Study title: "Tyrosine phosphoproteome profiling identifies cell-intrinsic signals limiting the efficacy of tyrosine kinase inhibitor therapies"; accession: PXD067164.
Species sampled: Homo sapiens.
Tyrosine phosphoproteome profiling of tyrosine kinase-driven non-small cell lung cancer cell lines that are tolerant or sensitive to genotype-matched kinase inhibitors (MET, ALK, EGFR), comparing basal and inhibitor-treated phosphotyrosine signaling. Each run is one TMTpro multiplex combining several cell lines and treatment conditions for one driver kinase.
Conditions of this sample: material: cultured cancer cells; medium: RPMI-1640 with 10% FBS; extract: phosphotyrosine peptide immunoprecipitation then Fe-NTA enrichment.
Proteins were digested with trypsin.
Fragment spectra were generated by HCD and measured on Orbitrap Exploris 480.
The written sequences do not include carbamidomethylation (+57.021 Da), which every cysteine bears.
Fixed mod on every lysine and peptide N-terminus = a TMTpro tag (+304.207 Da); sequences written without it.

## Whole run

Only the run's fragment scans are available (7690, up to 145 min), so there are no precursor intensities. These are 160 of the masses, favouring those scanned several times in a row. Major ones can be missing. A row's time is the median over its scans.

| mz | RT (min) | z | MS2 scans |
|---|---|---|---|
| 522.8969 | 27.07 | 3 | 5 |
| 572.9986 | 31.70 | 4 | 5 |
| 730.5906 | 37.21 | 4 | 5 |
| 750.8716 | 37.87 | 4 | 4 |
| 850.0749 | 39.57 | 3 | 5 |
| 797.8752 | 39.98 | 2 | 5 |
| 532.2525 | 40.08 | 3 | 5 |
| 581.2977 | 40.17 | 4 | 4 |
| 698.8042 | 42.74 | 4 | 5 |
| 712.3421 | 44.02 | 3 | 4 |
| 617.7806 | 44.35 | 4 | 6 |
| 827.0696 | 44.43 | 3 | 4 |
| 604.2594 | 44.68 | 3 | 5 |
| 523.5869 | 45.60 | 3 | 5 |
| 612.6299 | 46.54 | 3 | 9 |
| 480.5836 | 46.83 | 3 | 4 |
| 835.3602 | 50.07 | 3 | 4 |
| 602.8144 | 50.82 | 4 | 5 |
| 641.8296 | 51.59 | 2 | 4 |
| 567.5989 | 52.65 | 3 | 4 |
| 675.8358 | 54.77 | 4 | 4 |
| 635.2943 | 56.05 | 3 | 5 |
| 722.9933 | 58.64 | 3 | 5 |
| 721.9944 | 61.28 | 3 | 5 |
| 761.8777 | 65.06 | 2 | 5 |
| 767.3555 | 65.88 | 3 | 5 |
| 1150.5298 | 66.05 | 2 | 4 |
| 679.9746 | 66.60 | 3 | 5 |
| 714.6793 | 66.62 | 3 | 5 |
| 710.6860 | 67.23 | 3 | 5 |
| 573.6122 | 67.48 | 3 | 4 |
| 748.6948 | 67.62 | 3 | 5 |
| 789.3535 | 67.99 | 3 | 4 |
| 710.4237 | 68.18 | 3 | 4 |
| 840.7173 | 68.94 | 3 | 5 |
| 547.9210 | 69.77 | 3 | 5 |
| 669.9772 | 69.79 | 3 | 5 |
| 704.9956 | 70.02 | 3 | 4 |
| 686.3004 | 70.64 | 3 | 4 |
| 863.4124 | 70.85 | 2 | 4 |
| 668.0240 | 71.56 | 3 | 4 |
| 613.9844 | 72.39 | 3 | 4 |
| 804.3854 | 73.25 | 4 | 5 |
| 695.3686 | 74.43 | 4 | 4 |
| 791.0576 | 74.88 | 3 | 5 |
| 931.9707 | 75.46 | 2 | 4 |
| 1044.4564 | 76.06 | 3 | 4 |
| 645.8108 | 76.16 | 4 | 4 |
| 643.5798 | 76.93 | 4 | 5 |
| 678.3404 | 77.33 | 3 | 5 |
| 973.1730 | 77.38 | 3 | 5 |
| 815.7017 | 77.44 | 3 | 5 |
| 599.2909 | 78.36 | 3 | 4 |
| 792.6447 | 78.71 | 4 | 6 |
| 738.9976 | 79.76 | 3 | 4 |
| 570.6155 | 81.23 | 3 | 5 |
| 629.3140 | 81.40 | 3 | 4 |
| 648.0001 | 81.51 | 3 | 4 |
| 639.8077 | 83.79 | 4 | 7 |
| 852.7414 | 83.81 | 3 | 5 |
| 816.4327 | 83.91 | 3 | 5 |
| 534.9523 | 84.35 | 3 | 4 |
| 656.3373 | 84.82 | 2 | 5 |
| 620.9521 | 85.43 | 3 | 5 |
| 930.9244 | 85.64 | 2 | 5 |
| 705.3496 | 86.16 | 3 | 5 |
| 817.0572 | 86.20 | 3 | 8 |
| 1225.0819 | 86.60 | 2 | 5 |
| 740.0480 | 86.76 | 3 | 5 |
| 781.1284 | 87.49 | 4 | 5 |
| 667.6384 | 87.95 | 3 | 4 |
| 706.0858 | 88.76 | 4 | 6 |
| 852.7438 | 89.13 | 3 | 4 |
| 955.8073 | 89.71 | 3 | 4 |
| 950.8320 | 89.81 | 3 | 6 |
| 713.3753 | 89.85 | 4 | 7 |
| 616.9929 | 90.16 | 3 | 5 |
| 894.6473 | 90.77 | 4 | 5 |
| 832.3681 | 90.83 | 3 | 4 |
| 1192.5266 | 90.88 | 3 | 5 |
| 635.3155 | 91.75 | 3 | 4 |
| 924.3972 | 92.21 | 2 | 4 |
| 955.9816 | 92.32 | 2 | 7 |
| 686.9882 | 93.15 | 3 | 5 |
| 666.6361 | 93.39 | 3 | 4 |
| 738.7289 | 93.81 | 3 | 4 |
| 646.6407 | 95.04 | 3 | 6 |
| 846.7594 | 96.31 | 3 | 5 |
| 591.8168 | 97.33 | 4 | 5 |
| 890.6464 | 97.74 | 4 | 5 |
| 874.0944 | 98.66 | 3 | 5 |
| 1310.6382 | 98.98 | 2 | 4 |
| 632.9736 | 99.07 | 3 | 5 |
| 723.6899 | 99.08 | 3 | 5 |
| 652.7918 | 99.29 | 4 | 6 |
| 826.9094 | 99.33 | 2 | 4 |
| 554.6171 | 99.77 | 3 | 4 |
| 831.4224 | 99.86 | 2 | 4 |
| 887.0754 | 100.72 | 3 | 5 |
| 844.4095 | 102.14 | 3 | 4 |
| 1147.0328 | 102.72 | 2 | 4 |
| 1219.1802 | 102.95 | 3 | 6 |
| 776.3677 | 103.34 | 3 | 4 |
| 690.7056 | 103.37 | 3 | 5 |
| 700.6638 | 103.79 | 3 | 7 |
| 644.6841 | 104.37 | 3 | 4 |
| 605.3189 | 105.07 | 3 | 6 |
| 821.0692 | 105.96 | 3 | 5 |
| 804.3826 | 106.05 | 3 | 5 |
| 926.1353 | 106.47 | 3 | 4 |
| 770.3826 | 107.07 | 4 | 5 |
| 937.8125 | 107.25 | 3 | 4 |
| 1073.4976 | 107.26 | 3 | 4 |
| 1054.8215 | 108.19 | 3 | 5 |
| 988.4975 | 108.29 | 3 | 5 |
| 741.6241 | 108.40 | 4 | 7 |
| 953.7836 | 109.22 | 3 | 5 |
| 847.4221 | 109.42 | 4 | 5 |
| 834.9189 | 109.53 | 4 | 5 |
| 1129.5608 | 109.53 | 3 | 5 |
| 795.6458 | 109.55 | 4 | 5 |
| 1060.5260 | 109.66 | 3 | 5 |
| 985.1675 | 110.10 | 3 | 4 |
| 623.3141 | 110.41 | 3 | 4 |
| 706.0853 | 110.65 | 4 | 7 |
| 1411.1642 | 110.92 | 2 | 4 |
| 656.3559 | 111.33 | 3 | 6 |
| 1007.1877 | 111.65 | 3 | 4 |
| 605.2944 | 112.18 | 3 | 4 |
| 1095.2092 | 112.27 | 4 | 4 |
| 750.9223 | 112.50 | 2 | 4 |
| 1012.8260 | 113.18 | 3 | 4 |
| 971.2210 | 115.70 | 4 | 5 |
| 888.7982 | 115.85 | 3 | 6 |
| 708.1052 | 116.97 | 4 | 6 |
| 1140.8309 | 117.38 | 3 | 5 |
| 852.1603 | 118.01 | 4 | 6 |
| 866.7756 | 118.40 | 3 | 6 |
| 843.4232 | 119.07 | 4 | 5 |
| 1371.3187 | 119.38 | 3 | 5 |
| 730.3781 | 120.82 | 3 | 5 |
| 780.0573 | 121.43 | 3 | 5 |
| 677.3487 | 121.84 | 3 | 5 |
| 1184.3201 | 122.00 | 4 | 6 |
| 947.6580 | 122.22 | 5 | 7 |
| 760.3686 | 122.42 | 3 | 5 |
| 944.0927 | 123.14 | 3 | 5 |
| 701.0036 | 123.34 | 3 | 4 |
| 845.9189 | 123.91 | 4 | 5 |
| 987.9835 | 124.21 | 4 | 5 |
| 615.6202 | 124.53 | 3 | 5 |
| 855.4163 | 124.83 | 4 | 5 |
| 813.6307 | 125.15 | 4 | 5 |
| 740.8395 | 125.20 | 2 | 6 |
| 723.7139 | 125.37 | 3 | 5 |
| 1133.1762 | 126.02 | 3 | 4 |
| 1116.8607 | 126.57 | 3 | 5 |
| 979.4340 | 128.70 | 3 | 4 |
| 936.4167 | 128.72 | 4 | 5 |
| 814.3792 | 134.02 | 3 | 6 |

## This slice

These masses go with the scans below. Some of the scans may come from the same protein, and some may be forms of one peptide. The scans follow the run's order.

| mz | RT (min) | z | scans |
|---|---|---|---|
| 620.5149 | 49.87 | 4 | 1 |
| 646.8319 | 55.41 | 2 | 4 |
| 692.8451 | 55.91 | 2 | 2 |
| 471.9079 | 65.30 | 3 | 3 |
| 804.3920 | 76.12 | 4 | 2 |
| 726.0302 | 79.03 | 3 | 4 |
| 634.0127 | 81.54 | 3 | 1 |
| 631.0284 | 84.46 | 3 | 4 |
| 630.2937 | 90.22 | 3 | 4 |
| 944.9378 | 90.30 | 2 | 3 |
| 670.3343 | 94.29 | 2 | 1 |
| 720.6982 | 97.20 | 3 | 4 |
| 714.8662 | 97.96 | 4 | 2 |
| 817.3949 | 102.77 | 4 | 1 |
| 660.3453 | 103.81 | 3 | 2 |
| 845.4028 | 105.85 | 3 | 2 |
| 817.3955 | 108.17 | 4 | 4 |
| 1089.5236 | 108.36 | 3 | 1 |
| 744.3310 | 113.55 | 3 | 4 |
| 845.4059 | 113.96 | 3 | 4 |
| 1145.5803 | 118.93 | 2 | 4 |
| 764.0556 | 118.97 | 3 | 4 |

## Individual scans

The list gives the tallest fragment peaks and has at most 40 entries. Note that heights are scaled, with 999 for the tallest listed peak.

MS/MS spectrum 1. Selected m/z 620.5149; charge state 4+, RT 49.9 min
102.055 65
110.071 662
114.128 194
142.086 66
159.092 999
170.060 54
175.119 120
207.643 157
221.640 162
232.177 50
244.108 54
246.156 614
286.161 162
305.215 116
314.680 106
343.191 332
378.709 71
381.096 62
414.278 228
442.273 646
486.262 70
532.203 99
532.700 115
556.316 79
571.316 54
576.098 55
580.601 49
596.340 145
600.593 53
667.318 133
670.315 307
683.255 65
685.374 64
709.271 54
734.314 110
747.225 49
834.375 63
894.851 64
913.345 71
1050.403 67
Peak identities: 175.119 y1 +R; 246.156 y2 +A; 734.314 y6; 683.255 y11(2+); 442.273 b1 +H; 221.640 b1(2+); 314.680 b2(2+) +W; 685.374 b3 +G; 343.191 b3(2+); 378.709 b4(2+) +A; 670.315 y6-CH4SO; 913.345 y7-CH4SO; 1050.403 y8-CH4SO; 414.278 a1; 244.108 int(WG); 381.096 int(HY(ph)); 102.055 immonium E; 110.071 immonium H; 159.092 immonium W; 305.215 intact tag
What it could be:
1. HWGAGWDGGHHY(ph)PEM(ox)DAR (0.90)
Protein: Cdc42 effector protein 1 (CDC42EP1, Q00587)

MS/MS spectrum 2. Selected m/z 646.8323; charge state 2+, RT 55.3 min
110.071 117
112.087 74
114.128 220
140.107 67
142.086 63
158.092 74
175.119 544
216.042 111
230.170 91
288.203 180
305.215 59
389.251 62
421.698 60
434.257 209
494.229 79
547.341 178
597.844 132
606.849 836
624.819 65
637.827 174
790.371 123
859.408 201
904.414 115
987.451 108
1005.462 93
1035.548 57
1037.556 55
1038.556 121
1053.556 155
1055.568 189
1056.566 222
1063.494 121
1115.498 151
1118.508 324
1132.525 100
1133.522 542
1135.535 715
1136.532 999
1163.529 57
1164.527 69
Peak identities: 175.119 y1 +R; 288.203 y2 +I; 389.251 y3 +T; 859.408 y6 +IY(ph)N; 434.257 b1 +E; 547.341 b2 +I; 790.371 b3 +Y(ph); 904.414 b4 +N; 1005.462 b5 +T; 158.092 y1-NH3; 421.698 y6-NH3(2+); 987.451 b5-H2O; 597.844 parent-H3PO4(2+); 637.827 parent-H2O(2+); 112.087 immonium R-NH3; 216.042 immonium Y(ph); 305.215 intact tag
What it could be:
1. EIY(ph)NTIR (0.95)
Protein: Ras GTPase-activating protein 1 (RASA1, P20936) (or a close relative)

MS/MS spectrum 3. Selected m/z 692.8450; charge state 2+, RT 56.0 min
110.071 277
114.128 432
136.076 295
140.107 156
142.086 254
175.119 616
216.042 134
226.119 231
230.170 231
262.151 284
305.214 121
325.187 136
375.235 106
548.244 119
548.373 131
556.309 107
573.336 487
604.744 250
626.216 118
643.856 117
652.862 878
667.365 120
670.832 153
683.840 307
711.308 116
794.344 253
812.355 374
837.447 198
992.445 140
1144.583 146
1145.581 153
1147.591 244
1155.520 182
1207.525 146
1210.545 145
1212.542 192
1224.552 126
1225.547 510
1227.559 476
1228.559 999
Peak identities: 175.119 y1 +R; 262.151 y2 +S; 375.235 y3 +I; 573.336 y5 +PT; 837.447 y7 +YT; 548.244 b1 +Y(ph); 711.308 b2 +Y; 812.355 b3 +T; 556.309 y5-NH3; 794.344 b3-H2O; 992.445 b5-H2O; 643.856 parent-H3PO4(2+); 683.840 parent-H2O(2+); 136.076 immonium Y; 216.042 immonium Y(ph); 305.214 intact tag
What it could be:
1. Y(ph)YTPTISR (0.99)
Protein: Proteasome subunit beta type-2 (PSMB2, P49721)

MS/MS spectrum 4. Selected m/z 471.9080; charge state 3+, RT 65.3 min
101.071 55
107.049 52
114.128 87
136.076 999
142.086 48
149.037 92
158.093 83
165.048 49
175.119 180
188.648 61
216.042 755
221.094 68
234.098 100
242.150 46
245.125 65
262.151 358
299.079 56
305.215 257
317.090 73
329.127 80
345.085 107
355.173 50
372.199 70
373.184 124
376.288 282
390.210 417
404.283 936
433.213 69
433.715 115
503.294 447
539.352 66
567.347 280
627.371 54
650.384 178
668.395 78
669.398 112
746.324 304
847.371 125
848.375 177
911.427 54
Peak identities: 175.119 y1 +R; 262.151 y2 +S; 390.210 y3 +Q; 503.294 y4 +I; 746.324 y5 +Y(ph); 847.371 y6 +T; 404.283 b1 +V; 567.347 b2 +Y; 668.395 b3 +T; 911.427 b4 +Y(ph); 158.093 y1-NH3; 245.125 y2-NH3; 372.199 y3-H2O; 373.184 y3-NH3; 650.384 b3-H2O; 376.288 a1; 539.352 a2; 242.150 int(IQ); 317.090 int(TY(ph)-CO); 345.085 int(TY(ph)); 101.071 immonium Q; 136.076 immonium Y; 216.042 immonium Y(ph); 305.215 intact tag
What it could be:
1. VYTY(ph)IQSR (0.99)
Protein: Dual specificity tyrosine-phosphorylation-regulated kinase 2 (DYRK2, Q92630) (or a close relative)

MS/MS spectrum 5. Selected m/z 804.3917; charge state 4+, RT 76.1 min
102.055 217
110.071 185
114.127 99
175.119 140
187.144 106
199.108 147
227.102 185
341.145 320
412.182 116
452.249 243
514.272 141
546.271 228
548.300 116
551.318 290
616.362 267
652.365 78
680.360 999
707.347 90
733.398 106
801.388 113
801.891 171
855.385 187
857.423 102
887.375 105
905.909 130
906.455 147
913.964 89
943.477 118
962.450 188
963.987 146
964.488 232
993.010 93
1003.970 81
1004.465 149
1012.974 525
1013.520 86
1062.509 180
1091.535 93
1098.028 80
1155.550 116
Peak identities: 175.119 y1 +R; 887.375 y6; 855.385 y13(2+); 905.909 y14(2+) +T; 962.450 y15(2+) +I; 1012.974 y16(2+) +T; 1062.509 y17(2+) +V; 1098.028 y18(2+) +A; 452.249 b1 +M(ox); 551.318 b2 +V; 680.360 b3 +E; 906.455 b5 +PE; 1091.535 b7 +NA; 1003.970 y16-H2O(2+); 1004.465 y16-NH3(2+); 616.362 b3-CH4SO; 652.365 a3; 199.108 int(TP); 227.102 int(EP); 341.145 int(PEN); 412.182 int(PENA); 102.055 immonium E
What it could be:
1. M(ox)VEPENAVTITPLRPEDDY(ph)SPRER (0.90)
2. M(ox)VEPENAVTITPLRPEDDYS(ph)PRER (0.10)
These differ only in where the modification sits.
Protein: Protein scribble homolog (SCRIB, Q14160)

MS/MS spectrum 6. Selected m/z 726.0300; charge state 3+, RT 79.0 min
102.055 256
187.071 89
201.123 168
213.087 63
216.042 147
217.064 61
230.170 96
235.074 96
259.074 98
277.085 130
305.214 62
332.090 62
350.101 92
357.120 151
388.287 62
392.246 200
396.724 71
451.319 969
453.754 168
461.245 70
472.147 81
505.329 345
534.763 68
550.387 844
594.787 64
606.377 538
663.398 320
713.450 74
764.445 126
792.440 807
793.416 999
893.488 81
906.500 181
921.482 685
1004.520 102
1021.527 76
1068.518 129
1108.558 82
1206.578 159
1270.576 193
Peak identities: 451.319 y1 +K; 550.387 y2 +V; 793.416 y3 +Y(ph); 906.500 y4 +I; 453.754 y4(2+); 1021.527 y5 +D; 1108.558 y6 +S; 392.246 b1 +S; 505.329 b2 +I; 606.377 b3 +T; 663.398 b4 +G; 792.440 b5 +E; 921.482 b6 +E; 1068.518 b7 +M(ox); 1270.576 b9 +SD; 1004.520 b7-CH4SO; 1206.578 b9-CH4SO; 764.445 a5; 893.488 a6; 187.071 int(GE); 217.064 int(M(ox)S-H2O); 235.074 int(M(ox)S); 259.074 int(EM(ox)-H2O); 277.085 int(EM(ox)); 332.090 int(M(ox)SD-H2O); 350.101 int(M(ox)SD); 357.120 int(IY(ph)); 472.147 int(DIY(ph)); 102.055 immonium E; 216.042 immonium Y(ph); 305.214 intact tag
What it could be:
1. SITGEEM(ox)SDIY(ph)VK (0.99)
Protein: Myoferlin (MYOF, Q9NZM1)

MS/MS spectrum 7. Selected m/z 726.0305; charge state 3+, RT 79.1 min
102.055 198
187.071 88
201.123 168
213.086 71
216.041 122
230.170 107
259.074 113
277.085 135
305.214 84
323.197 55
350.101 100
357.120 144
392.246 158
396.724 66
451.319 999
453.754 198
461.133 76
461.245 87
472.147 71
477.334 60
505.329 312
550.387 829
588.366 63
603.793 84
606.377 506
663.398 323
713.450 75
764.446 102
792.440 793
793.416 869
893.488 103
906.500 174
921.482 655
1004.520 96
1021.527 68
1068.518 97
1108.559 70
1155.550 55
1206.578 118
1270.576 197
The same precursor as scan 6 and at about the same time. Shared peaks include that scan's b9, y1, y2, y3, y4, y4(2+), y5 and y6.
Peak identities: 451.319 y1 +K; 550.387 y2 +V; 793.416 y3 +Y(ph); 906.500 y4 +I; 453.754 y4(2+); 1021.527 y5 +D; 1108.559 y6 +S; 392.246 b1 +S; 505.329 b2 +I; 606.377 b3 +T; 663.398 b4 +G; 792.440 b5 +E; 921.482 b6 +E; 1068.518 b7 +M(ox); 1155.550 b8 +S; 1270.576 b9 +D; 588.366 b3-H2O; 1004.520 b7-CH4SO; 1206.578 b9-CH4SO; 477.334 a2; 764.446 a5; 893.488 a6; 187.071 int(GE); 259.074 int(EM(ox)-H2O); 277.085 int(EM(ox)); 350.101 int(M(ox)SD); 357.120 int(IY(ph)); 472.147 int(DIY(ph)); 102.055 immonium E; 216.041 immonium Y(ph); 305.214 intact tag
What it could be:
1. SITGEEM(ox)SDIY(ph)VK (0.99)
Protein: Myoferlin (MYOF, Q9NZM1)

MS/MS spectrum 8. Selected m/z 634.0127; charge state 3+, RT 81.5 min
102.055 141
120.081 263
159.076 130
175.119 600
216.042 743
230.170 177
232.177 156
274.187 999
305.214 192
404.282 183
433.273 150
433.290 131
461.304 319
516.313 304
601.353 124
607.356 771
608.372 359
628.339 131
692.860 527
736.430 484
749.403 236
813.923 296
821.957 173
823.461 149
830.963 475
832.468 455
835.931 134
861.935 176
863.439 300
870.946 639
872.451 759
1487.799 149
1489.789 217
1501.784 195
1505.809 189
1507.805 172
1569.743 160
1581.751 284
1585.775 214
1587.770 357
Peak identities: 175.119 y1 +R; 274.187 y2 +V; 516.313 y4 +LE; 433.273 b1 +Q; 433.290 b2(2+) +K; 628.339 b4(2+) +Y(ph)F; 692.860 b5(2+) +E; 749.403 b6(2+) +L; 813.923 b7(2+) +E; 601.353 parent-H3PO4(3+); 102.055 immonium E; 120.081 immonium F; 216.042 immonium Y(ph); 305.214 intact tag
What it could be:
1. QKY(ph)FELEVR (0.99)
Protein: Protein scribble homolog (SCRIB, Q14160)

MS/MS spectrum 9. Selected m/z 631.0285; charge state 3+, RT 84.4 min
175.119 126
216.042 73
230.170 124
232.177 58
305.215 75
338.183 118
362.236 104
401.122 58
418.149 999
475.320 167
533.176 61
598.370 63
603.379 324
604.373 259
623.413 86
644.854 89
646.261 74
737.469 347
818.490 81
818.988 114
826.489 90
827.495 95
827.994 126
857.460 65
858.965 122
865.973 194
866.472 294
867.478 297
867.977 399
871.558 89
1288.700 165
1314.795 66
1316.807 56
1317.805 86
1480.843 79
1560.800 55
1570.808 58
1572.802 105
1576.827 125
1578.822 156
Peak identities: 175.119 y1 +R; 418.149 y2 +Y(ph); 533.176 y3 +D; 646.261 y4 +L; 1288.700 y7 +PLK; 644.854 y7(2+); 362.236 b1 +G; 475.320 b2 +L; 603.379 b3 +Q; 623.413 b6(2+) +PLK; 737.469 b8(2+) +LD; 401.122 y2-NH3; 598.370 parent-H3PO4(3+); 871.558 int(PLKLD); 216.042 immonium Y(ph); 305.215 intact tag
What it could be:
1. GLQPLKLDY(ph)R (0.99)
Protein: Protein scribble homolog (SCRIB, Q14160)

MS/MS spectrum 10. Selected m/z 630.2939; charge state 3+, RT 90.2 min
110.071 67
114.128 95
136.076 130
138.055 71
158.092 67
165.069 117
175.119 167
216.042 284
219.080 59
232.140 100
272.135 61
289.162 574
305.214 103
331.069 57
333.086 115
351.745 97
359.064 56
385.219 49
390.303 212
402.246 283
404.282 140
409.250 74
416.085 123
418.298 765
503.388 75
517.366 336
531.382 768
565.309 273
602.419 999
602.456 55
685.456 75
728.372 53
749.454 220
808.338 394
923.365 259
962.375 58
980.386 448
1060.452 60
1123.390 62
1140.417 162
Peak identities: 175.119 y1 +R; 232.140 y2 +G; 289.162 y3 +G; 402.246 y4 +I; 565.309 y5 +Y; 808.338 y6 +Y(ph); 923.365 y7 +D; 980.386 y8 +G; 1140.417 y9 +C; 418.298 b1 +I; 531.382 b2 +I; 602.419 b3 +A; 749.454 b4 +M(ox); 158.092 y1-NH3; 272.135 y3-NH3; 385.219 y4-NH3; 962.375 y8-H2O; 1123.390 y9-NH3; 685.456 b4-CH4SO; 390.303 a1; 503.388 a2; 219.080 int(AM(ox)); 331.069 int(DY(ph)-CO); 333.086 int(CGD); 359.064 int(DY(ph)); 416.085 int(GDY(ph)); 136.076 immonium Y; 216.042 immonium Y(ph); 305.214 intact tag
What it could be:
1. IIAM(ox)CGDY(ph)YIGGR (0.95)
Protein: Ras GTPase-activating protein 1 (RASA1, P20936)

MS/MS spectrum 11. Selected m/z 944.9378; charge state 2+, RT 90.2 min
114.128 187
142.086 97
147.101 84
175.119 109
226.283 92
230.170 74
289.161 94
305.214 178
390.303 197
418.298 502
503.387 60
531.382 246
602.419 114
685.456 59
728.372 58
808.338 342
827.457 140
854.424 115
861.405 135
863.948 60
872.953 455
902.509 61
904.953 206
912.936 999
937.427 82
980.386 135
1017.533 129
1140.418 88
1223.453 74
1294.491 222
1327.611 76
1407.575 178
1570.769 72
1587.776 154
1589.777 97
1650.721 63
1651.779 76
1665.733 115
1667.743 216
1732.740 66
The same neutral mass as scan 10, at another charge and at about the same time. Recurring here: that scan's b1, b2, b3, y1, y3, y6, y8 and y9.
Peak identities: 175.119 y1 +R; 289.161 y3 +GG; 808.338 y6 +Y(ph)YI; 980.386 y8 +GD; 1140.418 y9 +C; 418.298 b1 +I; 531.382 b2 +I; 602.419 b3 +A; 1223.453 y10-CH4SO; 1294.491 y11-CH4SO; 1407.575 y12-CH4SO; 685.456 b4-CH4SO; 902.509 b6-CH4SO; 1017.533 b7-CH4SO; 390.303 a1; 503.387 a2; 912.936 parent-CH4SO(2+); 305.214 intact tag
What it could be:
1. IIAM(ox)CGDY(ph)YIGGR (0.55)
2. IIAM(ox)CGDYY(ph)IGGR (0.40)
These differ only in where the modification sits.
Protein: Ras GTPase-activating protein 1 (RASA1, P20936)

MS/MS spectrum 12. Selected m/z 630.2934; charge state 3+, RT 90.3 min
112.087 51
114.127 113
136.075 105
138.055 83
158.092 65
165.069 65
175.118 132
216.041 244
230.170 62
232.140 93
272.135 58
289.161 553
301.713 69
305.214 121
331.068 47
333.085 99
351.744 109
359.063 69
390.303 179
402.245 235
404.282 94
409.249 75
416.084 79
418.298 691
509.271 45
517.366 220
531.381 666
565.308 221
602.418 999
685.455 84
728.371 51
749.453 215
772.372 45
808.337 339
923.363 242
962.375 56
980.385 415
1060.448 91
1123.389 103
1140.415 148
The same precursor as scan 10 and at about the same time. The peaks in common include that scan's y2, y3, y4, y5, y6, y7, y8 and y9.
Peak identities: 175.118 y1 +R; 232.140 y2 +G; 289.161 y3 +G; 402.245 y4 +I; 565.308 y5 +Y; 808.337 y6 +Y(ph); 923.363 y7 +D; 980.385 y8 +G; 1140.415 y9 +C; 418.298 b1 +I; 531.381 b2 +I; 602.418 b3 +A; 749.453 b4 +M(ox); 158.092 y1-NH3; 272.135 y3-NH3; 962.375 y8-H2O; 1123.389 y9-NH3; 685.455 b4-CH4SO; 390.303 a1; 331.068 int(DY(ph)-CO); 333.085 int(CGD); 359.063 int(DY(ph)); 416.084 int(GDY(ph)); 112.087 immonium R-NH3; 136.075 immonium Y; 216.041 immonium Y(ph); 305.214 intact tag
What it could be:
1. IIAM(ox)CGDY(ph)YIGGR (0.95)
Protein: Ras GTPase-activating protein 1 (RASA1, P20936)

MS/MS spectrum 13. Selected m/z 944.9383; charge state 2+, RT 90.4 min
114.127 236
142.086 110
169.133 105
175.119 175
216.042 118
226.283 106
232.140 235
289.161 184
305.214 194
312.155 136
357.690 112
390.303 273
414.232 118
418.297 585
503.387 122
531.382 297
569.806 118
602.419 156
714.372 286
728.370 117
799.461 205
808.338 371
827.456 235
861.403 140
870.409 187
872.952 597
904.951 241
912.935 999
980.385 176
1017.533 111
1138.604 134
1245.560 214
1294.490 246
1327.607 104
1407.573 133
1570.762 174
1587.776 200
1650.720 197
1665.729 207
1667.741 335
Same neutral mass as scan 10, in a different charge state and at about the same time. A modification may sit on another residue here, which would move the fragments between the two sites. The peaks in common include that scan's b1, b2, b3, y1, y2, y3, y6 and y8.
Peak identities: 175.119 y1 +R; 232.140 y2 +G; 289.161 y3 +G; 808.338 y6 +YY(ph)I; 980.385 y8 +GD; 418.297 b1 +I; 531.382 b2 +I; 602.419 b3 +A; 1294.490 y11-CH4SO; 1407.573 y12-CH4SO; 1017.533 b7-CH4SO; 390.303 a1; 503.387 a2; 912.935 parent-CH4SO(2+); 216.042 immonium Y(ph); 305.214 intact tag
What it could be:
1. IIAM(ox)CGDYY(ph)IGGR (0.55)
2. IIAM(ox)CGDY(ph)YIGGR (0.45)
These differ only in where the modification sits.
Protein: Ras GTPase-activating protein 1 (RASA1, P20936)

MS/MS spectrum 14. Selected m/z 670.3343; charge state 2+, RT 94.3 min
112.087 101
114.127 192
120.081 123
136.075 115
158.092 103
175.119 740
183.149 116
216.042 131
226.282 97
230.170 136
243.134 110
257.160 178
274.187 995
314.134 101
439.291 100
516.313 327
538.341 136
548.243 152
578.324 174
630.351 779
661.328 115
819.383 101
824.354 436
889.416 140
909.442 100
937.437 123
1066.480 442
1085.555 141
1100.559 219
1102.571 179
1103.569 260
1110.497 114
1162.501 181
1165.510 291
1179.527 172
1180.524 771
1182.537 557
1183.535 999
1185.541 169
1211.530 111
Compared with scan 8, the neutral mass is about 560.36 Da lighter. Shared peaks include scan 8's y1, y2 and y4.
Peak identities: 175.119 y1 +R; 274.187 y2 +V; 516.313 y4 +LE; 548.243 b1 +Y(ph); 824.354 b3 +FE; 937.437 b4 +L; 1066.480 b5 +E; 158.092 y1-NH3; 257.160 y2-NH3; 909.442 a4; 661.328 parent-H2O(2+); 112.087 immonium R-NH3; 120.081 immonium F; 136.075 immonium Y; 216.042 immonium Y(ph)
What it could be:
1. Y(ph)FELEVR (0.99)
Protein: Protein scribble homolog (SCRIB, Q14160)

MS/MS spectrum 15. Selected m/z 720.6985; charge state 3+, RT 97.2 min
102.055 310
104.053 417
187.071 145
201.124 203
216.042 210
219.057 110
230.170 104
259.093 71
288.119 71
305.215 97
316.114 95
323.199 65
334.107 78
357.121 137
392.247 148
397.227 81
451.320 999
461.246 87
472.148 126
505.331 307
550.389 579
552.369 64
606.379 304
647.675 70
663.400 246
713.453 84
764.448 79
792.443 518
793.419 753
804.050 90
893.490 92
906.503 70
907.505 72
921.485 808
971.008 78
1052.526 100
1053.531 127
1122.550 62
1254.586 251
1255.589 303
Compared with scan 6, this peptide measures about 15.99 Da lighter. Recurring here: scan 6's b3, b4, b5, b6, y1, y2, y3 and y4. Shifted by that mass: scan 6's b7 to 1052.526, b9 to 1254.586.
Peak identities: 451.320 y1 +K; 550.389 y2 +V; 793.419 y3 +Y(ph); 906.503 y4 +I; 392.247 b1 +S; 505.331 b2 +I; 606.379 b3 +T; 663.400 b4 +G; 792.443 b5 +E; 921.485 b6 +E; 1052.526 b7 +M; 1254.586 b9 +SD; 764.448 a5; 893.490 a6; 187.071 int(GE); 259.093 int(EE); 288.119 int(TGE); 316.114 int(GEE); 334.107 int(MSD); 357.121 int(IY(ph)); 472.148 int(DIY(ph)); 102.055 immonium E; 104.053 immonium M; 216.042 immonium Y(ph); 305.215 intact tag; 907.505 y4 M+1; 1053.531 b7 M+1; 1255.589 b9 M+1
What it could be:
1. SITGEEMSDIY(ph)VK (0.99)
Protein: Myoferlin (MYOF, Q9NZM1)

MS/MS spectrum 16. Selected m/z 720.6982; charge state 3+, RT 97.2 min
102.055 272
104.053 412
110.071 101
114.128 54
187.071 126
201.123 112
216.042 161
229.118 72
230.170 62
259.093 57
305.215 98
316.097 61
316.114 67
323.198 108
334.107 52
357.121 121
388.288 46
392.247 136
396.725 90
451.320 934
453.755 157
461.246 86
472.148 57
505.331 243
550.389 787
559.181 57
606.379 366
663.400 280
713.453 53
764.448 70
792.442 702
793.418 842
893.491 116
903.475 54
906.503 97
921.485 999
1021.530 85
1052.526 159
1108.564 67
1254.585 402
The same precursor as scan 15 and at about the same time. Recurring here: scan 15's b5, b6, b7, b9, y1, y2, y3 and y4.
Peak identities: 451.320 y1 +K; 550.389 y2 +V; 793.418 y3 +Y(ph); 906.503 y4 +I; 453.755 y4(2+); 1021.530 y5 +D; 1108.564 y6 +S; 392.247 b1 +S; 505.331 b2 +I; 606.379 b3 +T; 663.400 b4 +G; 792.442 b5 +E; 921.485 b6 +E; 1052.526 b7 +M; 1254.585 b9 +SD; 903.475 b6-H2O; 764.448 a5; 893.491 a6; 187.071 int(GE); 201.123 int(DI-CO); 229.118 int(DI); 259.093 int(EE); 316.097 int(MSD-H2O); 316.114 int(GEE); 334.107 int(MSD); 357.121 int(IY(ph)); 472.148 int(DIY(ph)); 559.181 int(SDIY(ph)); 102.055 immonium E; 104.053 immonium M; 216.042 immonium Y(ph); 305.215 intact tag
What it could be:
1. SITGEEMSDIY(ph)VK (0.99)
Protein: Myoferlin (MYOF, Q9NZM1)

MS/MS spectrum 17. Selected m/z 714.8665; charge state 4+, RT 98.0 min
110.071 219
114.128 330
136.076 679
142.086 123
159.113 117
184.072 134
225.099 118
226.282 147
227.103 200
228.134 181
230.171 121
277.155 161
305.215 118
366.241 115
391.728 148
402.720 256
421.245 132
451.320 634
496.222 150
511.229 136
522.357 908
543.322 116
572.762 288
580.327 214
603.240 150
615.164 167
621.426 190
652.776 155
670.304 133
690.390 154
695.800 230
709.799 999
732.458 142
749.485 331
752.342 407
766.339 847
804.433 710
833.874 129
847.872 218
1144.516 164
Peak identities: 451.320 y1 +K; 522.357 y2 +A; 621.426 y3 +V; 749.485 y4 +Q; 690.390 b3 +HFT; 804.433 b4 +N; 402.720 b4(2+); 1144.516 b6 +PY(ph); 572.762 b6(2+); 652.776 b7(2+) +C; 709.799 b8(2+) +N; 766.339 b9(2+) +I; 847.872 b10(2+) +Y; 732.458 y4-NH3; 228.134 int(NI); 277.155 int(IY); 615.164 int(NPY(ph)C); 110.071 immonium H; 136.076 immonium Y; 305.215 intact tag
What it could be:
1. HFTNPY(ph)CNIYLNSVQVAK (0.98)
Protein: Ras GTPase-activating protein 1 (RASA1, P20936)

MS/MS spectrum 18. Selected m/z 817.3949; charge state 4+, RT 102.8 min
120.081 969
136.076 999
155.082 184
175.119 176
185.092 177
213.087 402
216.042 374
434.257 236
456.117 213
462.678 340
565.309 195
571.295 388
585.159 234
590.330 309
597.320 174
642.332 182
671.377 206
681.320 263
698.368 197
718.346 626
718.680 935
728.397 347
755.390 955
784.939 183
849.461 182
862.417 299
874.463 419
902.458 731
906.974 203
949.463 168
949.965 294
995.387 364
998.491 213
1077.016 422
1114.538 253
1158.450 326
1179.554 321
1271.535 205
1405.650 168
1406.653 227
Peak identities: 175.119 y1 +R; 565.309 y5; 671.377 y10(2+); 728.397 y11(2+) +N; 784.939 y12(2+) +L; 849.461 y13(2+) +E; 906.974 y14(2+) +D; 1077.016 y16(2+) +PY(ph); 718.346 y16(3+); 434.257 b1 +E; 597.320 b2 +Y; 698.368 b3 +T; 755.390 b4 +G; 902.458 b5 +F; 1114.538 b7 +PD; 874.463 a5; 185.092 int(PD-CO); 213.087 int(PD); 456.117 int(DPY(ph)); 585.159 int(PY(ph)DE); 120.081 immonium F; 136.076 immonium Y; 216.042 immonium Y(ph); 718.680 y16(3+) M+1
What it could be:
1. EYTGFPDPY(ph)DELNTGKGEGVAYR (0.99)
Protein: Myoferlin (MYOF, Q9NZM1)

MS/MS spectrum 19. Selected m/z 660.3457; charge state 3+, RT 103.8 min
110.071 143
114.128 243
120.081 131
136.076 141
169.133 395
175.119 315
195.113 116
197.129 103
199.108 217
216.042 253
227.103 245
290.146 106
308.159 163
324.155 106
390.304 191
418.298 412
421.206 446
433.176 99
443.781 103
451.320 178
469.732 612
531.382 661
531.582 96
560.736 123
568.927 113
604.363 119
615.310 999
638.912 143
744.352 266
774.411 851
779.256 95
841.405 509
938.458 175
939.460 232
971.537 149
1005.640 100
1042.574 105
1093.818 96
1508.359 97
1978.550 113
Peak identities: 175.119 y1 +R; 290.146 y2 +D; 615.310 y5 +PVE; 308.159 y5(2+); 744.352 y6 +E; 841.405 y7 +P; 421.206 y7(2+); 938.458 y8 +P; 469.732 y8(2+); 418.298 b1 +L; 531.382 b2 +L; 774.411 b3 +Y(ph); 390.304 a1; 169.133 int(PV-CO); 195.113 int(PP); 197.129 int(PV); 199.108 int(PE-CO); 227.103 int(PE); 324.155 int(PPE); 136.076 immonium Y; 216.042 immonium Y(ph)
What it could be:
1. LLY(ph)PVAPPEPVEDR (0.99)
Protein: Ras GTPase-activating protein 1 (RASA1, P20936)

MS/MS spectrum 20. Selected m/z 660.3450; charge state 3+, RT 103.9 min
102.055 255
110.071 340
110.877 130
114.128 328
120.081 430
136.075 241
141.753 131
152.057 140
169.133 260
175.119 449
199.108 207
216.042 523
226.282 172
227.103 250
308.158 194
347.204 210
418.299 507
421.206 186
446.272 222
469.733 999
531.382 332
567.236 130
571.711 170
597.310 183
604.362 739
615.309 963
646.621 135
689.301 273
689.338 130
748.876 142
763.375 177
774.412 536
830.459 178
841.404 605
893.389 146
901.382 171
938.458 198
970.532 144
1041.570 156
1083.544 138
Same precursor as scan 19 and at about the same time. The peaks in common include scan 19's b3, y1, y5, y5(2+), y7, y7(2+), y8 and y8(2+).
Peak identities: 175.119 y1 +R; 615.309 y5; 308.158 y5(2+); 841.404 y7 +PE; 421.206 y7(2+); 938.458 y8 +P; 469.733 y8(2+); 418.299 b1 +L; 531.382 b2 +L; 774.412 b3 +Y(ph); 970.532 b5 +PV; 1041.570 b6 +A; 199.108 int(PE-CO); 227.103 int(PE); 102.055 immonium E; 136.075 immonium Y; 216.042 immonium Y(ph)
What it could be:
1. LLY(ph)PVAPPEPVEDR (0.99)
Protein: Ras GTPase-activating protein 1 (RASA1, P20936)

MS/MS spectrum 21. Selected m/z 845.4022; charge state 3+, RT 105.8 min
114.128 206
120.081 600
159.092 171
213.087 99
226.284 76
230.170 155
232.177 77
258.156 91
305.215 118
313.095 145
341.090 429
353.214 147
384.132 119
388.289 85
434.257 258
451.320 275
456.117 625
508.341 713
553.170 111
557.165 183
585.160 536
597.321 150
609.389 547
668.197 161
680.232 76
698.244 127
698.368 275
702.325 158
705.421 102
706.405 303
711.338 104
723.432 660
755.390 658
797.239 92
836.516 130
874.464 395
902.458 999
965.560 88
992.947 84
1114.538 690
Against scan 18, this peptide measures about 732.37 Da lighter. The peaks in common include that scan's b1, b2, b3, b4, b5 and b7.
Peak identities: 451.320 y1 +K; 508.341 y2 +G; 609.389 y3 +T; 723.432 y4 +N; 836.516 y5 +L; 965.560 y6 +E; 434.257 b1 +E; 597.321 b2 +Y; 698.368 b3 +T; 755.390 b4 +G; 902.458 b5 +F; 1114.538 b7 +PD; 705.421 y4-H2O; 706.405 y4-NH3; 353.214 y4-H2O(2+); 702.325 y9-NH3(2+); 874.464 a5; 213.087 int(PD); 313.095 int(PY(ph)-CO); 341.090 int(PY(ph)); 456.117 int(DPY(ph)); 553.170 int(PDPY(ph)); 585.160 int(PY(ph)DE); 668.197 int(PDPY(ph)D); 698.244 int(PY(ph)DEL); 797.239 int(PDPY(ph)DE); 120.081 immonium F; 305.215 intact tag
What it could be:
1. EYTGFPDPY(ph)DELNTGK (0.99)
Protein: Myoferlin (MYOF, Q9NZM1)

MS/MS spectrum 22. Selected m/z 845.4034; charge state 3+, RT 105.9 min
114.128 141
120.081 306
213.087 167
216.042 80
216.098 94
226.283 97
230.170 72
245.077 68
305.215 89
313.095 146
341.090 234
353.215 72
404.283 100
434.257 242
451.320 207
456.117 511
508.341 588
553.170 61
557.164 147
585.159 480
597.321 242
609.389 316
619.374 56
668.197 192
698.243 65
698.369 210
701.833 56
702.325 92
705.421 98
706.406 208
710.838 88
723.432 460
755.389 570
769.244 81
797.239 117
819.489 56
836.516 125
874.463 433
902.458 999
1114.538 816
The same precursor as scan 21 and at about the same time. The peaks in common include that scan's b4, b5, b7, y1, y2, y3, y4 and y5.
Peak identities: 451.320 y1 +K; 508.341 y2 +G; 609.389 y3 +T; 723.432 y4 +N; 836.516 y5 +L; 710.838 y9(2+); 434.257 b1 +E; 597.321 b2 +Y; 698.369 b3 +T; 755.389 b4 +G; 902.458 b5 +F; 1114.538 b7 +PD; 705.421 y4-H2O; 706.406 y4-NH3; 353.215 y4-H2O(2+); 819.489 y5-NH3; 701.833 y9-H2O(2+); 702.325 y9-NH3(2+); 874.463 a5; 213.087 int(PD); 216.098 int(NT); 245.077 int(DE); 313.095 int(PY(ph)-CO); 341.090 int(PY(ph)); 456.117 int(DPY(ph)); 553.170 int(PDPY(ph)); 585.159 int(PY(ph)DE); 668.197 int(PDPY(ph)D); 698.243 int(PY(ph)DEL); 797.239 int(PDPY(ph)DE); 120.081 immonium F; 216.042 immonium Y(ph); 305.215 intact tag
What it could be:
1. EYTGFPDPY(ph)DELNTGK (0.99)
Protein: Myoferlin (MYOF, Q9NZM1)

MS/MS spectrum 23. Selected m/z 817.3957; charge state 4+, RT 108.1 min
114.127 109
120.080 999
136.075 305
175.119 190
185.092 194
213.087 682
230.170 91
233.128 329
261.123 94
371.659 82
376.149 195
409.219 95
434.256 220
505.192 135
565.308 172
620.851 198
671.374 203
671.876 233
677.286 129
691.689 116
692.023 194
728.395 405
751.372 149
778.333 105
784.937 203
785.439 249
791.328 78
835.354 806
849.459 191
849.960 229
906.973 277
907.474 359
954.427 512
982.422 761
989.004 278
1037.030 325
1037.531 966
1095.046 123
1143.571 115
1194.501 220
Same precursor as scan 18, but 5 min later. A modification may sit on another residue here, which would move the fragments between the two sites. Recurring here: that scan's b1, y1, y5, y10(2+), y11(2+), y12(2+), y13(2+) and y14(2+).
Peak identities: 175.119 y1 +R; 409.219 y3 +AY; 565.308 y5 +GV; 751.372 y7 +GE; 620.851 y9(2+) +GK; 671.374 y10(2+) +T; 728.395 y11(2+) +N; 784.937 y12(2+) +L; 849.459 y13(2+) +E; 906.973 y14(2+) +D; 1037.030 y16(2+) +PY; 691.689 y16(3+); 434.256 b1 +E; 677.286 b2 +Y(ph); 778.333 b3 +T; 835.354 b4 +G; 982.422 b5 +F; 1194.501 b7 +PD; 954.427 a5; 185.092 int(PD-CO); 213.087 int(PD); 233.128 int(PY-CO); 261.123 int(PY); 376.149 int(DPY); 505.192 int(PYDE); 120.080 immonium F; 136.075 immonium Y; 671.876 y10(2+) M+1; 692.023 y16(3+) M+1; 785.439 y12(2+) M+1; 849.960 y13(2+) M+1; 907.474 y14(2+) M+1
What it could be:
1. EY(ph)TGFPDPYDELNTGKGEGVAYR (0.99)
Protein: Myoferlin (MYOF, Q9NZM1)

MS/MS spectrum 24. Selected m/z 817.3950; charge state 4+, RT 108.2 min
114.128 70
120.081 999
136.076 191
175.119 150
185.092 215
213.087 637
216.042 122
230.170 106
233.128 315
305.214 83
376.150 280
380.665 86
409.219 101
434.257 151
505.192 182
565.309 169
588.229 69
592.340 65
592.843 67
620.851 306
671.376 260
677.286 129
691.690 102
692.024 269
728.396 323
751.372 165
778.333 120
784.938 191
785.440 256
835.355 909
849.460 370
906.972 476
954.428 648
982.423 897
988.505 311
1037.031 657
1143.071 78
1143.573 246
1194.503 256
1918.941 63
Same precursor as scan 18, but 5 min later. A modification may sit on another residue here, which would move the fragments between the two sites. Shared peaks include that scan's b1, y1, y5, y10(2+), y11(2+), y12(2+), y13(2+) and y14(2+).
Peak identities: 175.119 y1 +R; 409.219 y3 +AY; 565.309 y5 +GV; 751.372 y7 +GE; 592.340 y8(2+) +K; 620.851 y9(2+) +G; 671.376 y10(2+) +T; 728.396 y11(2+) +N; 784.938 y12(2+) +L; 849.460 y13(2+) +E; 906.972 y14(2+) +D; 988.505 y15(2+) +Y; 1037.031 y16(2+) +P; 691.690 y16(3+); 1143.071 y18(2+) +PD; 434.257 b1 +E; 677.286 b2 +Y(ph); 778.333 b3 +T; 835.355 b4 +G; 982.423 b5 +F; 1194.503 b7 +PD; 954.428 a5; 185.092 int(PD-CO); 213.087 int(PD); 376.150 int(DPY); 505.192 int(PYDE); 588.229 int(PDPYD); 120.081 immonium F; 136.076 immonium Y; 216.042 immonium Y(ph); 305.214 intact tag; 592.843 y8(2+) M+1; 785.440 y12(2+) M+1
What it could be:
1. EY(ph)TGFPDPYDELNTGKGEGVAYR (0.99)
Protein: Myoferlin (MYOF, Q9NZM1)

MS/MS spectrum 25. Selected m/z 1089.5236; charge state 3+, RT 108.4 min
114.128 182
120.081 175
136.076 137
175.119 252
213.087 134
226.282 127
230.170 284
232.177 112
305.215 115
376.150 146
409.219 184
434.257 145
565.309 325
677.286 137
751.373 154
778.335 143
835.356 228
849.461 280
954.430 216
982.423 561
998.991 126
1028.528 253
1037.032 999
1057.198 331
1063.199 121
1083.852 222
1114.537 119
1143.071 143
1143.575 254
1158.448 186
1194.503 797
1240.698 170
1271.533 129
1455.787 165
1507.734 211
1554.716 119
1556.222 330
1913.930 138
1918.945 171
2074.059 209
The same neutral mass as scan 18, at another charge, but 6 min later. A modification may sit on another residue here, which would move the fragments between the two sites. Recurring here: that scan's b1, y1, y5 and y13(2+).
Peak identities: 175.119 y1 +R; 409.219 y3 +AY; 565.309 y5 +GV; 751.373 y7 +GE; 1240.698 y9 +GK; 1455.787 y11 +NT; 849.461 y13(2+) +EL; 1037.032 y16(2+) +PYD; 1143.071 y18(2+) +PD; 434.257 b1 +E; 677.286 b2 +Y(ph); 778.335 b3 +T; 835.356 b4 +G; 982.423 b5 +F; 1194.503 b7 +PD; 1028.528 y16-NH3(2+); 954.430 a5; 1083.852 parent-NH3(3+); 213.087 int(PD); 376.150 int(DPY); 120.081 immonium F; 136.076 immonium Y; 305.215 intact tag; 1143.575 y18(2+) M+1
What it could be:
1. EY(ph)TGFPDPYDELNTGKGEGVAYR (0.99)
Protein: Myoferlin (MYOF, Q9NZM1)

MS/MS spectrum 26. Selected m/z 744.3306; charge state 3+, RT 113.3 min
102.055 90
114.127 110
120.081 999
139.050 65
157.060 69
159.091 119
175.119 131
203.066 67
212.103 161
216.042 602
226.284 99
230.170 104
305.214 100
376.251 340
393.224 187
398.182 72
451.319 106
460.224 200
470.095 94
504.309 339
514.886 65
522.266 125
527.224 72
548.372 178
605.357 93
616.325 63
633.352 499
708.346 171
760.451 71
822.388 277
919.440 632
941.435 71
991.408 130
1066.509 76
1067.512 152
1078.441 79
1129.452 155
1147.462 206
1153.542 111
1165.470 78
Peak identities: 175.119 y1 +R; 393.224 y3 +FA; 522.266 y4 +E; 708.346 y5 +W; 822.388 y6 +N; 919.440 y7 +P; 460.224 y7(2+); 1066.509 y8 +F; 1153.542 y9 +S; 376.251 b1 +A; 504.309 b2 +Q; 633.352 b3 +E; 991.408 b5 +Y(ph)D; 1078.441 b6 +S; 1165.470 b7 +S; 616.325 b3-NH3; 1147.462 b7-H2O; 605.357 a3; 203.066 int(DS); 212.103 int(PN); 398.182 int(PNW); 527.224 int(PNWE); 102.055 immonium E; 120.081 immonium F; 159.091 immonium W; 216.042 immonium Y(ph); 305.214 intact tag
What it could be:
1. AQEY(ph)DSSFPNWEFAR (0.99)
Protein: Kinesin-like protein KIF2C (KIF2C, Q99661)

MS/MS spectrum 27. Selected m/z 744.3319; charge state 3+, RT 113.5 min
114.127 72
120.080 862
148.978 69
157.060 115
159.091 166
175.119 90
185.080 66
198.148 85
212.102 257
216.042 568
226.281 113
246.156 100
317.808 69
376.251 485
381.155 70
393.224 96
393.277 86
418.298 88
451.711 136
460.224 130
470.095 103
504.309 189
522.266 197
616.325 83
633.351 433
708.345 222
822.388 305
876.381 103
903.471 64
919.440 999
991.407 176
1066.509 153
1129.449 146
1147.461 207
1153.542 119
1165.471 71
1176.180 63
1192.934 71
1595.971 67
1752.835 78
The same precursor as scan 26 and at about the same time. Recurring here: that scan's y3, y4, y5, y6, y7, y7(2+), y8 and y9.
Peak identities: 175.119 y1 +R; 246.156 y2 +A; 393.224 y3 +F; 522.266 y4 +E; 708.345 y5 +W; 822.388 y6 +N; 919.440 y7 +P; 460.224 y7(2+); 1066.509 y8 +F; 1153.542 y9 +S; 376.251 b1 +A; 504.309 b2 +Q; 633.351 b3 +E; 876.381 b4 +Y(ph); 991.407 b5 +D; 1165.471 b7 +SS; 451.711 y7-NH3(2+); 616.325 b3-NH3; 1147.461 b7-H2O; 212.102 int(PN); 120.080 immonium F; 159.091 immonium W; 216.042 immonium Y(ph)
What it could be:
1. AQEY(ph)DSSFPNWEFAR (0.99)
Protein: Kinesin-like protein KIF2C (KIF2C, Q99661)

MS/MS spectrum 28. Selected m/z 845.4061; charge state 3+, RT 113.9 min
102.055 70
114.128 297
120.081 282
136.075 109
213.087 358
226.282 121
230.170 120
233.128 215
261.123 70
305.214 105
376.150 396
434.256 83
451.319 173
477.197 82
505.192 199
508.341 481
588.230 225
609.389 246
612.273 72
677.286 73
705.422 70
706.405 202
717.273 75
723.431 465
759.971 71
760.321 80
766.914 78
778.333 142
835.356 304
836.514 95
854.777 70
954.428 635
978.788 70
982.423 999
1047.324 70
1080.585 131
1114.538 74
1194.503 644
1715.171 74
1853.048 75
The same precursor as scan 22, but 8 min later. A modification may sit on another residue here, which would move the fragments between the two sites. Recurring here: scan 22's b1, y1, y2, y3, y4 and y5.
Peak identities: 451.319 y1 +K; 508.341 y2 +G; 609.389 y3 +T; 723.431 y4 +N; 836.514 y5 +L; 1080.585 y7 +DE; 434.256 b1 +E; 677.286 b2 +Y(ph); 778.333 b3 +T; 835.356 b4 +G; 982.423 b5 +F; 1194.503 b7 +PD; 705.422 y4-H2O; 706.405 y4-NH3; 760.321 b3-H2O; 954.428 a5; 213.087 int(PD); 233.128 int(PY-CO); 261.123 int(PY); 376.150 int(DPY); 505.192 int(PYDE); 588.230 int(PDPYD); 717.273 int(PDPYDE); 102.055 immonium E; 120.081 immonium F; 136.075 immonium Y; 305.214 intact tag
What it could be:
1. EY(ph)TGFPDPYDELNTGK (0.99)
Protein: Myoferlin (MYOF, Q9NZM1)

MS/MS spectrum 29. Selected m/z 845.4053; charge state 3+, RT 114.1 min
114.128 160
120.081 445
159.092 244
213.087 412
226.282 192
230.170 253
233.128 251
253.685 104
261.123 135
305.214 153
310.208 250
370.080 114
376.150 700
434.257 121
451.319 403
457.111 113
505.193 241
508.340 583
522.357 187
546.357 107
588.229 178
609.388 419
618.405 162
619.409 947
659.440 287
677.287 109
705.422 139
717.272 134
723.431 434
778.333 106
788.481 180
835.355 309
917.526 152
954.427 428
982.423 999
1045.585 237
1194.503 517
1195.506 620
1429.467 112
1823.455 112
Same precursor as scan 28 and at about the same time. Recurring here: that scan's b3, b4, b5, b7, y1, y2, y3 and y4.
Peak identities: 451.319 y1 +K; 508.340 y2 +G; 609.388 y3 +T; 723.431 y4 +N; 434.257 b1 +E; 677.287 b2 +Y(ph); 778.333 b3 +T; 835.355 b4 +G; 982.423 b5 +F; 1194.503 b7 +PD; 705.422 y4-H2O; 954.427 a5; 376.150 int(DPY); 505.193 int(PYDE); 588.229 int(PDPYD); 717.272 int(PDPYDE); 120.081 immonium F; 305.214 intact tag; 1195.506 b7 M+1
What it could be:
1. EY(ph)TGFPDPYDELNTGK (0.99)
Protein: Myoferlin (MYOF, Q9NZM1)

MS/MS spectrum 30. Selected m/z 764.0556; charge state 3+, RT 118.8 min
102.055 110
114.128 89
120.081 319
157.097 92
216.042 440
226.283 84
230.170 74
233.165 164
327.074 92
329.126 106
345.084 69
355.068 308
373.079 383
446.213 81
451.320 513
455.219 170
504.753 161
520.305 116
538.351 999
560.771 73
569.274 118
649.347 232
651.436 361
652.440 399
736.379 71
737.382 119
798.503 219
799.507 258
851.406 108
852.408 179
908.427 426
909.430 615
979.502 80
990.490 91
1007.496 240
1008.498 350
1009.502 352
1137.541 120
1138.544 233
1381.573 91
Peak identities: 451.320 y1 +K; 538.351 y2 +S; 651.436 y3 +I; 798.503 y4 +F; 520.305 b2 +SQ; 649.347 b3 +E; 736.379 b4 +S; 851.406 b5 +D; 908.427 b6 +G; 1007.496 b7 +V; 979.502 a7; 157.097 int(GV); 345.084 int(EY(ph)-CO); 355.068 int(EY(ph)-H2O); 373.079 int(EY(ph)); 102.055 immonium E; 120.081 immonium F; 216.042 immonium Y(ph)
What it could be:
1. SQESDGVEY(ph)IFISK (0.99)
Protein: MAGUK p55 subfamily member 7 (MPP7, Q5T2T1)

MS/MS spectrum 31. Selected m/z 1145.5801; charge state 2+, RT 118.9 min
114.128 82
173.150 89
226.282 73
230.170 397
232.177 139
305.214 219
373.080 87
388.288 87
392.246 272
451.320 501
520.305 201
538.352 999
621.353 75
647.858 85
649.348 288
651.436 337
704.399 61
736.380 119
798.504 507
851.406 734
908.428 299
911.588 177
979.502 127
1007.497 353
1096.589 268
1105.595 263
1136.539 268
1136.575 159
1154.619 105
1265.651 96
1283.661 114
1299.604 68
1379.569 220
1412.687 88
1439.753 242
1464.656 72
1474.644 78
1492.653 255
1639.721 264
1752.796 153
Same neutral mass as scan 30, at another charge and at about the same time. The peaks in common include that scan's b4, b5, b6, b7, y1, y2, y3 and y4.
Peak identities: 451.320 y1 +K; 538.352 y2 +S; 651.436 y3 +I; 798.504 y4 +F; 911.588 y5 +I; 1154.619 y6 +Y(ph); 1283.661 y7 +E; 1439.753 y9 +GV; 392.246 b1 +S; 520.305 b2 +Q; 649.348 b3 +E; 736.380 b4 +S; 851.406 b5 +D; 908.428 b6 +G; 1007.497 b7 +V; 1136.539 b8 +E; 1379.569 b9 +Y(ph); 1492.653 b10 +I; 1639.721 b11 +F; 1752.796 b12 +I; 1265.651 y7-H2O; 1474.644 b10-H2O; 621.353 a3; 979.502 a7; 1464.656 a10; 1096.589 parent-H3PO4(2+); 1136.575 parent-H2O(2+); 373.080 int(EY(ph)); 305.214 intact tag
What it could be:
1. SQESDGVEY(ph)IFISK (0.99)
Protein: MAGUK p55 subfamily member 7 (MPP7, Q5T2T1)

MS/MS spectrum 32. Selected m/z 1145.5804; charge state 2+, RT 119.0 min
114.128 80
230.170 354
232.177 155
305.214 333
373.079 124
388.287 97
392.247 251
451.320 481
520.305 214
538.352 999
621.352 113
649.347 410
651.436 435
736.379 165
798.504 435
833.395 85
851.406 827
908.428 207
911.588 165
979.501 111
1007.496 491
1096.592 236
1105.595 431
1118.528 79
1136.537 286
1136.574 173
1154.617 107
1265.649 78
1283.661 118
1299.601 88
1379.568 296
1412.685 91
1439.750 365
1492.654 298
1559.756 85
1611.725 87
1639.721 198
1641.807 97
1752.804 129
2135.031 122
The same precursor as scan 31 and at about the same time. The peaks in common include that scan's y1, y2, y3, y4, y5, y6, y7 and y9.
Peak identities: 451.320 y1 +K; 538.352 y2 +S; 651.436 y3 +I; 798.504 y4 +F; 911.588 y5 +I; 1154.617 y6 +Y(ph); 1283.661 y7 +E; 1439.750 y9 +GV; 1641.807 y11 +SD; 392.247 b1 +S; 520.305 b2 +Q; 649.347 b3 +E; 736.379 b4 +S; 851.406 b5 +D; 908.428 b6 +G; 1007.496 b7 +V; 1136.537 b8 +E; 1379.568 b9 +Y(ph); 1492.654 b10 +I; 1639.721 b11 +F; 1752.804 b12 +I; 1265.649 y7-H2O; 833.395 b5-H2O; 1118.528 b8-H2O; 621.352 a3; 979.501 a7; 1611.725 a11; 1096.592 parent-H3PO4(2+); 1136.574 parent-H2O(2+); 373.079 int(EY(ph)); 305.214 intact tag
What it could be:
1. SQESDGVEY(ph)IFISK (0.99)
Protein: MAGUK p55 subfamily member 7 (MPP7, Q5T2T1)

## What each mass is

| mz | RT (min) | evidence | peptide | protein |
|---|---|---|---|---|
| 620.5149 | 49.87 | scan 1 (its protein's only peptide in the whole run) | HWGAGWDGGHHY(ph)PEM(ox)DAR | CDC42EP1 (rests on one peptide) |
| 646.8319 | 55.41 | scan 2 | EIY(ph)NTIR | RASA1 (or a close relative) |
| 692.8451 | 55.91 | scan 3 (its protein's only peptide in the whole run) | Y(ph)YTPTISR | PSMB2 (rests on one peptide) |
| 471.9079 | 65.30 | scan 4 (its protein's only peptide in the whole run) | VYTY(ph)IQSR | DYRK2 (or a close relative) (rests on one peptide) |
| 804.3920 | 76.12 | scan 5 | M(ox)VEPENAVTITPLRPEDDY(ph)SPRER (site uncertain) | SCRIB |
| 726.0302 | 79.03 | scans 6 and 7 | SITGEEM(ox)SDIY(ph)VK | MYOF |
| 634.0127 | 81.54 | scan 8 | QKY(ph)FELEVR | SCRIB |
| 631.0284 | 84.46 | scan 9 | GLQPLKLDY(ph)R | SCRIB |
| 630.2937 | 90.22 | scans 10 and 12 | IIAM(ox)CGDY(ph)YIGGR | RASA1 |
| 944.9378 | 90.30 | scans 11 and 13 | IIAM(ox)CGDY(ph)YIGGR (site uncertain) | RASA1 |
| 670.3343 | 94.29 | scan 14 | Y(ph)FELEVR | SCRIB |
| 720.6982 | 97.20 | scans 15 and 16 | SITGEEMSDIY(ph)VK | MYOF |
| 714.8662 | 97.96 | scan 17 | HFTNPY(ph)CNIYLNSVQVAK | RASA1 |
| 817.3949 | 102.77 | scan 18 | EYTGFPDPY(ph)DELNTGKGEGVAYR | MYOF |
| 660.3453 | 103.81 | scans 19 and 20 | LLY(ph)PVAPPEPVEDR | RASA1 |
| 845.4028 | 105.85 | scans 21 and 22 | EYTGFPDPY(ph)DELNTGK | MYOF |
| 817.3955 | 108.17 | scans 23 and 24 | EY(ph)TGFPDPYDELNTGKGEGVAYR | MYOF |
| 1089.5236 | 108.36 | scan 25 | EY(ph)TGFPDPYDELNTGKGEGVAYR | MYOF |
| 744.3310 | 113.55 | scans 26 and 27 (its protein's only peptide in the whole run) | AQEY(ph)DSSFPNWEFAR | KIF2C (rests on one peptide) |
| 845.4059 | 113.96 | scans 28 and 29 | EY(ph)TGFPDPYDELNTGK | MYOF |
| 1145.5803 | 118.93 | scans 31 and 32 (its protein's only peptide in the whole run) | SQESDGVEY(ph)IFISK | MPP7 (rests on one peptide) |
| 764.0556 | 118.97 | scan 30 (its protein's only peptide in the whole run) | SQESDGVEY(ph)IFISK | MPP7 (rests on one peptide) |

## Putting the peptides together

- Scans 2, 10, 11, 12, 13, 17, 19 and 20: 4 peptides of Ras GTPase-activating protein 1 (RASA1, P20936). These scans cover residues 232-244, 268-281, 458-464 and 610-627 of its 1047 residues. 1 of the peptides could also come from a close relative.
- Scans 5, 8, 9 and 14: 4 peptides of Protein scribble homolog (SCRIB, Q14160). These scans cover residues 816-839, 1260-1269 and 1358-1366 of its 1655 residues.
- Scans 6, 7, 15, 16, 18, 21, 22, 23, 24, 25, 28 and 29: 3 peptides of Myoferlin (MYOF, Q9NZM1). These scans cover residues 512-534 and 1806-1818 of its 2061 residues.